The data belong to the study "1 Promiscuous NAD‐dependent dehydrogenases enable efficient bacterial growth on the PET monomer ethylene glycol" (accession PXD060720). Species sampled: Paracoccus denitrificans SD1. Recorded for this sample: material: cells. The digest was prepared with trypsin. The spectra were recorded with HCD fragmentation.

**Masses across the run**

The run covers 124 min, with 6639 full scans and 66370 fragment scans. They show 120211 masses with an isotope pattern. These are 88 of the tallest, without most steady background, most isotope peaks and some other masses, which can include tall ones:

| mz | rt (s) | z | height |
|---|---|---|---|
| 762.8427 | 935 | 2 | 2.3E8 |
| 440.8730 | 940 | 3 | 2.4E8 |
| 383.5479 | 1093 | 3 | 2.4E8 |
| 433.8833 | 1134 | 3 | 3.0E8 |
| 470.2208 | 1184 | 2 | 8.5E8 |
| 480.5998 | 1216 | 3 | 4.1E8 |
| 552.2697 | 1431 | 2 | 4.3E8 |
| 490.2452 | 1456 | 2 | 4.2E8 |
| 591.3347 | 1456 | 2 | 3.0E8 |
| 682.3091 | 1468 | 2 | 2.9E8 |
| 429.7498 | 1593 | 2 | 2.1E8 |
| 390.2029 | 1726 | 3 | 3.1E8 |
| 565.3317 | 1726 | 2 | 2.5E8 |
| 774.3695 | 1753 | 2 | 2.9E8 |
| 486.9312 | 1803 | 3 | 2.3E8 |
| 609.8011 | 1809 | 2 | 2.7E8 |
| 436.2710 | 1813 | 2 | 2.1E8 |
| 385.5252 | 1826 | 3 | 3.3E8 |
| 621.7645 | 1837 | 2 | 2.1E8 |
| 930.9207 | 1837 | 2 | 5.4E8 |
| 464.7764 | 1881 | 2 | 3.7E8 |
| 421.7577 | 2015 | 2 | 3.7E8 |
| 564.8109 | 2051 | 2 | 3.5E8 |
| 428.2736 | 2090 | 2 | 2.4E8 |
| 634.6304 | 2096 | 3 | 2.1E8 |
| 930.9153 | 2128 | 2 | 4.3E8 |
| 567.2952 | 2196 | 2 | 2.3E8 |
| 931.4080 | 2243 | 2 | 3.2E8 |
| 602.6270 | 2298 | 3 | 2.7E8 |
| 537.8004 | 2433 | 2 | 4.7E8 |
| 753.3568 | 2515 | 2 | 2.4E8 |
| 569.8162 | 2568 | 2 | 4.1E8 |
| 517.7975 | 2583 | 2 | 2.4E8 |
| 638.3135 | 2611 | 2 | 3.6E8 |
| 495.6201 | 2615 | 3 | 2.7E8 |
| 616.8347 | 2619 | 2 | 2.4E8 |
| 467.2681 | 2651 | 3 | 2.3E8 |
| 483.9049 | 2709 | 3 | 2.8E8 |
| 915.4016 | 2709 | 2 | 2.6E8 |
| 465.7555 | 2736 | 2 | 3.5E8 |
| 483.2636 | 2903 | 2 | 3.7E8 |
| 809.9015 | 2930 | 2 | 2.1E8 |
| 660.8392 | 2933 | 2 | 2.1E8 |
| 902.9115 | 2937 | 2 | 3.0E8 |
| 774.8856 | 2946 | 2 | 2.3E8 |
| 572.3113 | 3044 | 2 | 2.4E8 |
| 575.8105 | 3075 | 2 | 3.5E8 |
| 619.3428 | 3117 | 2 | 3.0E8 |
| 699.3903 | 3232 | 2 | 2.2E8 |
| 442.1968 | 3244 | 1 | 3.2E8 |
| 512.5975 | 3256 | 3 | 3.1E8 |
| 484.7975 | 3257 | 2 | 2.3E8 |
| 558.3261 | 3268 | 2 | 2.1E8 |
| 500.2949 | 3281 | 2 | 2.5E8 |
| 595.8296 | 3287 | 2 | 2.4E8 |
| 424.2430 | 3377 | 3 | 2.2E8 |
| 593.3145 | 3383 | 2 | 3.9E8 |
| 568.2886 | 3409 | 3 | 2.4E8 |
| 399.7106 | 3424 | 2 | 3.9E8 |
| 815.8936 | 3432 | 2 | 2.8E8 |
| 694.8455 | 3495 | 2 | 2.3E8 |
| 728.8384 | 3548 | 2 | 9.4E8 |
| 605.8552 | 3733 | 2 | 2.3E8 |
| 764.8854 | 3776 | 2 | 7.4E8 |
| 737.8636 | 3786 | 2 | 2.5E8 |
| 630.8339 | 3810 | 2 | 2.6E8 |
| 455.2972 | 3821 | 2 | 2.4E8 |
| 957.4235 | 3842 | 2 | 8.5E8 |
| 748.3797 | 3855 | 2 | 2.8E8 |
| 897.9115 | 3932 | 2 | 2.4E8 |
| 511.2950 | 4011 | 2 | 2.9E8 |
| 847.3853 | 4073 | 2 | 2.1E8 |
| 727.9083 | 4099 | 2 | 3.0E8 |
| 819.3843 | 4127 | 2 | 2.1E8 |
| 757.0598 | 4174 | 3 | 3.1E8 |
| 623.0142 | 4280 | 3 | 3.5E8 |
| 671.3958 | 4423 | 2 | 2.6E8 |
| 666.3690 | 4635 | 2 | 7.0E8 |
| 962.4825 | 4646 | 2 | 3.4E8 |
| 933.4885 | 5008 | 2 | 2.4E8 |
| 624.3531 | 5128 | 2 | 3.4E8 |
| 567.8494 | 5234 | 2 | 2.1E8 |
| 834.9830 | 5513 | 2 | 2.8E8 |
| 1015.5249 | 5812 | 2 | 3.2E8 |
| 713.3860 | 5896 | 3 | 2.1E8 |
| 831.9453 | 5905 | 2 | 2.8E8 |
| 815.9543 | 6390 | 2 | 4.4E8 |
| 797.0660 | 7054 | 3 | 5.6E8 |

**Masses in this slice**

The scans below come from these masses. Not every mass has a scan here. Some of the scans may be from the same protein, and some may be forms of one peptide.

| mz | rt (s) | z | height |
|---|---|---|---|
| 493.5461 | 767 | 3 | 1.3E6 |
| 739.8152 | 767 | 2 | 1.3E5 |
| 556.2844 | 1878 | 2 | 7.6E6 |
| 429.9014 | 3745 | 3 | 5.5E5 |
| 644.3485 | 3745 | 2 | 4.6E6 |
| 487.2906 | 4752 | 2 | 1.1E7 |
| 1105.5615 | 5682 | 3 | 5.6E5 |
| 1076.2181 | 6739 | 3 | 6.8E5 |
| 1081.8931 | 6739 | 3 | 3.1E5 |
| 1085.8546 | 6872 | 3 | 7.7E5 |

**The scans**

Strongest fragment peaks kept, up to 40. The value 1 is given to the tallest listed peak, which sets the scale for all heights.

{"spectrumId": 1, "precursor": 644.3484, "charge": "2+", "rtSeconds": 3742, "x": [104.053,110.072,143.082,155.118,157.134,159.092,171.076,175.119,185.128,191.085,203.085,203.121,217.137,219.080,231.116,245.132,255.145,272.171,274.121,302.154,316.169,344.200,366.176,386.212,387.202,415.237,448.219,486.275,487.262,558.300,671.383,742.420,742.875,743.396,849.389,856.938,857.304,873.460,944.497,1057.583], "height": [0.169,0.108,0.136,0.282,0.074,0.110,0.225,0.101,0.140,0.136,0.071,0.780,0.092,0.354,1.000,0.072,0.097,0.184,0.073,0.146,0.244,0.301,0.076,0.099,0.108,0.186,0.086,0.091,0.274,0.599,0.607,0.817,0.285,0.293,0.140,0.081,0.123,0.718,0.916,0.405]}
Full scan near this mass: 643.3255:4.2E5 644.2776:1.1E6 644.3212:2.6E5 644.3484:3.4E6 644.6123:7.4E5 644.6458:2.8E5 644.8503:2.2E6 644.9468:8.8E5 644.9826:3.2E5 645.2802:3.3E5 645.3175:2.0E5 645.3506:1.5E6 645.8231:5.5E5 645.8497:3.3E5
Top hit: VMIAMAIATNPR
Match confidence: very strong, 99%
Also possible: none found
Protein: ABC transporter related protein (Pden_1668, A1B2M1)
Assigned peaks: 104.05 is Imm-M, 157.13 is int IA-CO, 175.12 is y1, 185.13 is int IA, 203.09 is int AM, 203.12 is a2, 217.14 is int MI-CO, 231.12 is b2, 245.13 is int MI, 255.15 is y2-NH3, 272.17 is y2, 274.12 is int AMA, 316.17 is int MIA, 344.20 is b3, 386.21 is y3, 415.24 is b4, 487.26 is y4, 558.30 is y5, 671.38 is y6, 742.42 is y7, 873.46 is y8, 944.50 is y9, 1057.58 is y10

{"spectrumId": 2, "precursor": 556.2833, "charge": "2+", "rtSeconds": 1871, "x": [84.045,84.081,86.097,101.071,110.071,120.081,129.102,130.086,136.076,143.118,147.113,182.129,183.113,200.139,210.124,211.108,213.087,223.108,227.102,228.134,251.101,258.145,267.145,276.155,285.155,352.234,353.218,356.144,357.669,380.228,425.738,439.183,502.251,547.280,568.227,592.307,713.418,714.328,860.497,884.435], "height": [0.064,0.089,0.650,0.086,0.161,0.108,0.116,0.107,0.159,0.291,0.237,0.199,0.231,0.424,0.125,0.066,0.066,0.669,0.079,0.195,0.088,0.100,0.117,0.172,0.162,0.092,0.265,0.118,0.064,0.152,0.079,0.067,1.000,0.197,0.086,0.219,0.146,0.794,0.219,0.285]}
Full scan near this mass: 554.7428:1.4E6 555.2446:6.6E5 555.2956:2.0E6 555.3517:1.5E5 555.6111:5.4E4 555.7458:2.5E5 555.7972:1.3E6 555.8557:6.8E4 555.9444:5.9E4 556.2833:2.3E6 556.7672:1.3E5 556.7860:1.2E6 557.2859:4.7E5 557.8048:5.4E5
Top hit: QVGIPDPEEK
Match confidence: very strong, 99%
Also possible: none found
Protein: ABC transporter related protein (Pden_1668, A1B2M1)
Assigned peaks: 84.05 is Imm-E-H2O, 84.08 is Imm-K-NH3, 86.10 is Imm-L/I, 101.07 is a1, 129.10 is y1-H2O, 130.09 is y1-NH3, 147.11 is y1, 200.14 is a2, 210.12 is b2-H2O, 211.11 is b2-NH3, 213.09 is int PD, 227.10 is int PE, 228.13 is b2, 258.15 is y2-H2O, 267.15 is b3-H2O, 276.16 is y2, 285.16 is b3, 356.14 is int PEE, 357.67 is y6(2+), 380.23 is b4-H2O, 439.18 is int PDPE, 502.25 is y4, 547.28 is p-H2O(2+), 568.23 is int PDPEE, 592.31 is b6-H2O, 714.33 is y6, 884.44 is y8

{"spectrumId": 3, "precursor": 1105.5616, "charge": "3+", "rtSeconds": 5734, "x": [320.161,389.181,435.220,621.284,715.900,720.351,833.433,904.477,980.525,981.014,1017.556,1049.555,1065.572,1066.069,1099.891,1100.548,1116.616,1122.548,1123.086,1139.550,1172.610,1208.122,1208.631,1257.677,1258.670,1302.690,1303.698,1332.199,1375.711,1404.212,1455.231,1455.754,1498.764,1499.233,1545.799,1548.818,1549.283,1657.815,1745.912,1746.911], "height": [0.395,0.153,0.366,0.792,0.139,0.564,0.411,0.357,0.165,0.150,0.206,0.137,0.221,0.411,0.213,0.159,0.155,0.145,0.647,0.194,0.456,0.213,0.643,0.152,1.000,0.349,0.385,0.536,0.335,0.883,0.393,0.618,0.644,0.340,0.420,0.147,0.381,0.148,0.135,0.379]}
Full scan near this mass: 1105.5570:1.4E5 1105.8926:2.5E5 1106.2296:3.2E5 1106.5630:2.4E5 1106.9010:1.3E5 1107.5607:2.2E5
Top hit: FATSTGSFTAVDGIDVTVDKGEVLAIVGESGSGK
Match confidence: very strong, 99%
Also possible: none found
Protein: ABC transporter related protein (Pden_1668, A1B2M1)
Assigned peaks: 320.16 is b3, 389.18 is b4-H2O, 435.22 is y5, 621.28 is y7, 715.90 is y15(2+), 720.35 is y8, 833.43 is y9, 904.48 is y10, 980.53 is y20(2+), 1017.56 is y11, 1065.57 is y22(2+), 1066.07 is y22(2+) 13C, 1099.89 is p-NH3(3+), 1116.62 is y12, 1123.09 is y23(2+), 1172.61 is y24(2+), 1208.12 is y25(2+), 1258.67 is y26(2+), 1302.69 is y14, 1303.70 is y14 13C, 1332.20 is y27(2+), 1375.71 is y28(2+), 1404.21 is y29(2+), 1545.80 is y16, 1745.91 is y18

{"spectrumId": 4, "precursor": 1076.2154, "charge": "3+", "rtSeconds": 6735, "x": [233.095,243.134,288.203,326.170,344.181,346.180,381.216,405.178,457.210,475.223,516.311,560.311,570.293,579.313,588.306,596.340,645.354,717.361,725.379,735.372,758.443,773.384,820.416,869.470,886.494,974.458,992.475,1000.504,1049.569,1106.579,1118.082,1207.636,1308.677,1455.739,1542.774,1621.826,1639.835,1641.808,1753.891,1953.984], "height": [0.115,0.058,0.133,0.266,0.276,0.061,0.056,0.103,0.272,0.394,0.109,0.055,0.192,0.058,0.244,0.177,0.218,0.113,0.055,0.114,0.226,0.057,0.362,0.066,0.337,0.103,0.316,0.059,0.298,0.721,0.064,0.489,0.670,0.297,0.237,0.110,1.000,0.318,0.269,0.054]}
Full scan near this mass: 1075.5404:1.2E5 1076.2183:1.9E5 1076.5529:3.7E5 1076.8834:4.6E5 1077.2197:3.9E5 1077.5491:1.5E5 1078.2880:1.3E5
Top hit: EITMIFQEPIASLNPSFTTGYQIEEVLR
Match confidence: very strong, 99%
Also possible: none found
Protein: ABC transporter related protein (Pden_1668, A1B2M1)
Assigned peaks: 233.10 is int TM, 243.13 is b2, 288.20 is y2, 326.17 is b3-H2O, 344.18 is b3, 346.18 is int ITM, 405.18 is int FQE, 457.21 is b4-H2O, 475.22 is b4, 516.31 is y4, 560.31 is a5, 570.29 is b5-H2O, 588.31 is b5, 596.34 is int PIASLN, 645.35 is y5, 717.36 is b6-H2O, 735.37 is b6, 758.44 is y6, 820.42 is y14(2+), 869.47 is y7-NH3, 886.49 is y7, 974.46 is b8-H2O, 992.48 is b8, 1049.57 is y8, 1106.58 is y9, 1118.08 is y20(2+), 1207.64 is y10, 1308.68 is y11, 1455.74 is y12, 1542.77 is y13, 1621.83 is y14-H2O, 1639.84 is y14, 1753.89 is y15, 1953.98 is y17

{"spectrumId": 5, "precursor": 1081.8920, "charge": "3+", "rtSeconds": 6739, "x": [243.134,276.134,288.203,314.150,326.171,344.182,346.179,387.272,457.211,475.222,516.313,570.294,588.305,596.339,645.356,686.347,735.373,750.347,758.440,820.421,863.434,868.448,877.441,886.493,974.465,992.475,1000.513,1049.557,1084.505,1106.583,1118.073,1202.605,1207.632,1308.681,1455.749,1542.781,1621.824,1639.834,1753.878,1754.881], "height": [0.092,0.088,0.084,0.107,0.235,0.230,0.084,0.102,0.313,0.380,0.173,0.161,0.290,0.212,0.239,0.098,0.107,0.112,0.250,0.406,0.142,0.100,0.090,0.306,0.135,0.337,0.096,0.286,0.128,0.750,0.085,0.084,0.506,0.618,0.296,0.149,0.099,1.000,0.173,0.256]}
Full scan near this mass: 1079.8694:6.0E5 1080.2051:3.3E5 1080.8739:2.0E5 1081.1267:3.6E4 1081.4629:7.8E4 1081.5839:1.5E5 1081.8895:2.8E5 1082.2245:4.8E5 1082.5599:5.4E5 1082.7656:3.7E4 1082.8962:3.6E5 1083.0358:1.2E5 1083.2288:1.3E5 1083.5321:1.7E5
Top hit: EITMIFQEP[+15.9949]IASLNPSFTTGYQIEEVLR with an M+1 precursor
Match confidence: strong, 90%
Also possible: none found
Protein: ABC transporter related protein (Pden_1668, A1B2M1)
Assigned peaks: 243.13 is b2, 276.13 is int FQ, 288.20 is y2, 326.17 is b3-H2O, 344.18 is b3, 346.18 is int ITM, 387.27 is y3, 457.21 is b4-H2O, 475.22 is b4, 516.31 is y4, 570.29 is b5-H2O, 588.31 is b5, 645.36 is y5, 735.37 is b6, 758.44 is y6, 820.42 is y14(2+), 863.43 is b7, 877.44 is y15(2+), 886.49 is y7, 974.47 is b8-H2O, 992.48 is b8, 1049.56 is y8, 1106.58 is y9, 1207.63 is y10, 1308.68 is y11, 1455.75 is y12, 1542.78 is y13, 1621.82 is y14-H2O, 1639.83 is y14, 1753.88 is y15, 1754.88 is y15 13C

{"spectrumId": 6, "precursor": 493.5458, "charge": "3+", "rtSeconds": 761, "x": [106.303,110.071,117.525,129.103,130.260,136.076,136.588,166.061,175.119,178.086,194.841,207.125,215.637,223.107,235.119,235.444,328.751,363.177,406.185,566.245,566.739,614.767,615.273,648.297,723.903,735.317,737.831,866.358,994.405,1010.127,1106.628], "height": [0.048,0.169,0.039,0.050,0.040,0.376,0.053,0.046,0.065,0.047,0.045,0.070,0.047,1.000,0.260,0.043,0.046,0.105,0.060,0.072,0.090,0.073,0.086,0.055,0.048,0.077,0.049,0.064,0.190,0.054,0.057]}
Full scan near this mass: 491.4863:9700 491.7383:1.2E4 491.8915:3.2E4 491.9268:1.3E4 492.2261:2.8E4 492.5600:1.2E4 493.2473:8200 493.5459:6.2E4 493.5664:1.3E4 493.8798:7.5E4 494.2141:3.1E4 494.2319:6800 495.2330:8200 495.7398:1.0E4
Top hit: SYPHQMSGGQCQR
Match confidence: strong, 90%
Also possible: none found
Protein: ABC transporter related protein (Pden_1668, A1B2M1)
Assigned peaks: 110.07 is Imm-H, 136.08 is Imm-Y, 175.12 is y1, 207.13 is int PH-CO, 223.11 is a2, 235.12 is int PH, 363.18 is int PHQ, 406.19 is y3, 566.25 is y10(2+), 614.77 is y11(2+), 615.27 is y11(2+) 13C, 648.30 is y6, 735.32 is y7, 866.36 is y8, 994.41 is y9

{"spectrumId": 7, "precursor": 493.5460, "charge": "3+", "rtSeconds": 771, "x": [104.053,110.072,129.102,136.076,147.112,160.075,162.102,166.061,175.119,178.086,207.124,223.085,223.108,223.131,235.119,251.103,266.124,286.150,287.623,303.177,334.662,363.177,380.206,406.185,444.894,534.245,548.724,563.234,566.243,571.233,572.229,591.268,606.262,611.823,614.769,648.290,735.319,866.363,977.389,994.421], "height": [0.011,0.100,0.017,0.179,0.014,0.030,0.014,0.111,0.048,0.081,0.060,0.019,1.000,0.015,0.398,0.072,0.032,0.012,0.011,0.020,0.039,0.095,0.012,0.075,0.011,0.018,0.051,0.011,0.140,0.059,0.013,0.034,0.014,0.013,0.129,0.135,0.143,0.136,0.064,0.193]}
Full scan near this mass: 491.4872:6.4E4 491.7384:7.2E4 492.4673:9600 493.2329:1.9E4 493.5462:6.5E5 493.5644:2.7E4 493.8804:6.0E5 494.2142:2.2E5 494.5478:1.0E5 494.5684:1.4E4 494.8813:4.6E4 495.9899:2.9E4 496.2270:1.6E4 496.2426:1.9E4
The same precursor as scan 6 and at about the same time. Shared peaks include scan 6's y1, y3, y6, y7, y8, y9, y10(2+) and y11(2+).
Top hit: SYPHQMSGGQCQR
Match confidence: strong, 90%
Also possible: none found
Protein: ABC transporter related protein (Pden_1668, A1B2M1)
Assigned peaks: 104.05 is Imm-M, 110.07 is Imm-H, 136.08 is Imm-Y, 175.12 is y1, 207.12 is int PH-CO, 223.11 is a2, 235.12 is int PH, 251.10 is b2, 266.12 is int HQ, 286.15 is y2-NH3, 287.62 is y5-NH3(2+), 303.18 is y2, 363.18 is int PHQ, 406.19 is y3, 534.25 is y4, 566.24 is y10(2+), 591.27 is y5, 606.26 is y11-NH3(2+), 614.77 is y11(2+), 648.29 is y6, 735.32 is y7, 866.36 is y8, 977.39 is y9-NH3, 994.42 is y9

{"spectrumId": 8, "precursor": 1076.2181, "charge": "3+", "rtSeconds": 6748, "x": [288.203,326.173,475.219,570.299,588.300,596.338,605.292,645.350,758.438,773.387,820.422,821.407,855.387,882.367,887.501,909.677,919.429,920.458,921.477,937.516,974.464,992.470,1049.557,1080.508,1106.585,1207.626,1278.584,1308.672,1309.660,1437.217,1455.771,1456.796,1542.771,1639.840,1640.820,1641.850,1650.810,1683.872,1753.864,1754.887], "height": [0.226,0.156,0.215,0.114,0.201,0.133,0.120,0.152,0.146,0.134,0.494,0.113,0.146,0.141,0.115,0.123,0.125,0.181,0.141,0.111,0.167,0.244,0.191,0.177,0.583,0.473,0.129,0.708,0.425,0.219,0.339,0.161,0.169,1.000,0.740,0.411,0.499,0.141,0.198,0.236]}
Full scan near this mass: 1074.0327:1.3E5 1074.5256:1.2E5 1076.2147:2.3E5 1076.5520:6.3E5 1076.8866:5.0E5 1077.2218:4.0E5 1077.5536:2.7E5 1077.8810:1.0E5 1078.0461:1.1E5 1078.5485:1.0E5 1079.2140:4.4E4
Same precursor as scan 4 and at about the same time. Shared peaks include scan 4's y8, y9, y10, y11, y13, y14, y14(2+) and y15.
Top hit: EITMIFQEPIASLNPSFTTGYQIEEVLR
Match confidence: very strong, 99%
Also possible: none found
Protein: ABC transporter related protein (Pden_1668, A1B2M1)
Assigned peaks: 288.20 is y2, 326.17 is b3-H2O, 475.22 is b4, 570.30 is b5-H2O, 588.30 is b5, 596.34 is int PIASLN, 645.35 is y5, 758.44 is y6, 820.42 is y14(2+), 974.46 is b8-H2O, 992.47 is b8, 1049.56 is y8, 1106.59 is y9, 1207.63 is y10, 1308.67 is y11, 1542.77 is y13, 1639.84 is y14, 1753.86 is y15

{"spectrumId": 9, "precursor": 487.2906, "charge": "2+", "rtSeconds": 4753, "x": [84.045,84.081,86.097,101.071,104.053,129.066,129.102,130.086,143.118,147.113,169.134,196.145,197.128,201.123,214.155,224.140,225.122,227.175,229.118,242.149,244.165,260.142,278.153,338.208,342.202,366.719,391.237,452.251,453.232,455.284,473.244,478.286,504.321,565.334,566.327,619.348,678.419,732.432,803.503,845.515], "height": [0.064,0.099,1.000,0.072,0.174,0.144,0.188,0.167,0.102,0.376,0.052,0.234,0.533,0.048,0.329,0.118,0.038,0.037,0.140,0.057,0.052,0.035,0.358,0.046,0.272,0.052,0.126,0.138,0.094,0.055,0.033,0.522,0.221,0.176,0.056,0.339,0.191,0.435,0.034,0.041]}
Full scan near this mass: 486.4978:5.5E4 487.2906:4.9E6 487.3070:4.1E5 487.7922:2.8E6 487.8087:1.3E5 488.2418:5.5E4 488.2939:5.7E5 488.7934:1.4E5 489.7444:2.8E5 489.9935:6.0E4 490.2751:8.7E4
Top hit: QILDLLMK
Match confidence: very strong, 99%
Also possible: none found
Protein: ABC transporter related protein (Pden_1668, A1B2M1)
Assigned peaks: 84.05 is Imm-Q-NH3, 84.08 is Imm-K-NH3, 86.10 is Imm-L/I, 101.07 is a1, 104.05 is Imm-M, 129.10 is y1-H2O, 130.09 is y1-NH3, 147.11 is y1, 201.12 is int LD-CO, 214.16 is a2, 224.14 is b2-H2O, 225.12 is b2-NH3, 227.18 is int IL, 229.12 is int LD, 242.15 is b2, 260.14 is y2-H2O, 278.15 is y2, 338.21 is b3-NH3, 342.20 is int ILD, 366.72 is y6(2+), 391.24 is y3, 452.25 is b4-H2O, 453.23 is b4-NH3, 455.28 is int ILDL, 473.24 is int DLLM, 478.29 is p-H2O(2+), 504.32 is y4, 565.33 is b5-H2O, 619.35 is y5, 678.42 is b6-H2O, 732.43 is y6, 845.52 is y7

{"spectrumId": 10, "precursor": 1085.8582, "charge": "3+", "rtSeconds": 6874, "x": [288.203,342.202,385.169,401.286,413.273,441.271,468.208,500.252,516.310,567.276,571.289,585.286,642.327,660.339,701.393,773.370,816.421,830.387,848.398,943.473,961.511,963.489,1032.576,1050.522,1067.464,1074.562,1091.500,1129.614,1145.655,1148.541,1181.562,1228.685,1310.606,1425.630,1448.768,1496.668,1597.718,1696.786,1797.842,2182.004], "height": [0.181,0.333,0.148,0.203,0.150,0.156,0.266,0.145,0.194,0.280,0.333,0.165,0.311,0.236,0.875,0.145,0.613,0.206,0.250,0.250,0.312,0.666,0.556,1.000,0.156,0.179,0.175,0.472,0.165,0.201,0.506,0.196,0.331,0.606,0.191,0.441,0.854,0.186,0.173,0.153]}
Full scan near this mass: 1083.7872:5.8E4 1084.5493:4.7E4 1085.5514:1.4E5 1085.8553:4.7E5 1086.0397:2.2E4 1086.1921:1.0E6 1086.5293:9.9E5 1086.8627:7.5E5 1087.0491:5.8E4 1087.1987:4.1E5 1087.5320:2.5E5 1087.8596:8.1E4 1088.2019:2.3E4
Top hit: SVSMLAAMGLLPDTATVTADEMSFDGQDLLR
Match confidence: very strong, 99%
Also possible: none found
Protein: ABC transporter related protein (Pden_1668, A1B2M1)
Assigned peaks: 288.20 is y2, 342.20 is int DLL, 385.17 is int PDTA, 401.29 is y3, 500.25 is b5-H2O, 516.31 is y4, 571.29 is b6-H2O, 585.29 is int PDTATV, 642.33 is b7-H2O, 660.34 is b7, 701.39 is y6, 773.37 is b8-H2O, 816.42 is y7, 830.39 is b9-H2O, 848.40 is b9, 943.47 is b10-H2O, 963.49 is y8, 1050.52 is y9, 1074.56 is b11, 1091.50 is y20(2+), 1181.56 is y10, 1310.61 is y11, 1425.63 is y12, 1496.67 is y13, 1597.72 is y14, 1696.79 is y15, 1797.84 is y16, 2182.00 is y20

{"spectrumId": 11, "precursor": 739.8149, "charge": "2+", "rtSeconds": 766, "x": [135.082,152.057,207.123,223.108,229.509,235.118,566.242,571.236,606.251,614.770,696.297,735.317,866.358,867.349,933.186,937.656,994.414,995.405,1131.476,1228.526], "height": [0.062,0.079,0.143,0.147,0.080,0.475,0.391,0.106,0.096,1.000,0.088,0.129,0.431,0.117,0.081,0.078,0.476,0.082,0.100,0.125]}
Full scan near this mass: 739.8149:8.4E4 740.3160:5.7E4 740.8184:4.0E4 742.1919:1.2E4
The same neutral mass as scan 6, at another charge and at about the same time. The peaks in common include scan 6's y7, y8, y9, y10(2+) and y11(2+).
Top hit: SYPHQMSGGQCQR
Match confidence: strong, 90%
Also possible: none found
Protein: ABC transporter related protein (Pden_1668, A1B2M1)
Assigned peaks: 207.12 is int PH-CO, 223.11 is a2, 235.12 is int PH, 566.24 is y10(2+), 606.25 is y11-NH3(2+), 614.77 is y11(2+), 696.30 is y12(2+), 735.32 is y7, 866.36 is y8, 994.41 is y9, 1131.48 is y10, 1228.53 is y11

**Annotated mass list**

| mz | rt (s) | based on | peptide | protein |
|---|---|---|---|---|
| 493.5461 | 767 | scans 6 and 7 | SYPHQMSGGQCQR | ABC transporter related protein (A1B2M1) |
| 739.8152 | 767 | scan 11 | SYPHQMSGGQCQR | ABC transporter related protein (A1B2M1) |
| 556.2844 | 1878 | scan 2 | QVGIPDPEEK | ABC transporter related protein (A1B2M1) |
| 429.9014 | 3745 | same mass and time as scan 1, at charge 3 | VMIAMAIATNPR | ABC transporter related protein (A1B2M1) |
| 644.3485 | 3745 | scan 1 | VMIAMAIATNPR | ABC transporter related protein (A1B2M1) |
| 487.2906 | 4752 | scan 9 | QILDLLMK | ABC transporter related protein (A1B2M1) |
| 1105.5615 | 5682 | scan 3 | FATSTGSFTAVDGIDVTVDKGEVLAIVGESGSGK | ABC transporter related protein (A1B2M1) |
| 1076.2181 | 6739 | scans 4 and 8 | EITMIFQEPIASLNPSFTTGYQIEEVLR | ABC transporter related protein (A1B2M1) |
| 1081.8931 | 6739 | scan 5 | EITMIFQEP[+15.9949]IASLNPSFTTGYQIEEVLR with an M+1 precursor | ABC transporter related protein (A1B2M1) |
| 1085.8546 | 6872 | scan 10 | SVSMLAAMGLLPDTATVTADEMSFDGQDLLR | ABC transporter related protein (A1B2M1) |

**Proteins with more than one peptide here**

- Scans 1, 2, 3, 4, 5, 6, 7, 8, 9, 10 and 11: 7 peptides of ABC transporter related protein (Pden_1668, A1B2M1). These scans cover residues 13-77, 90-117, 137-146, 149-173 and 191-198 of its 279 residues.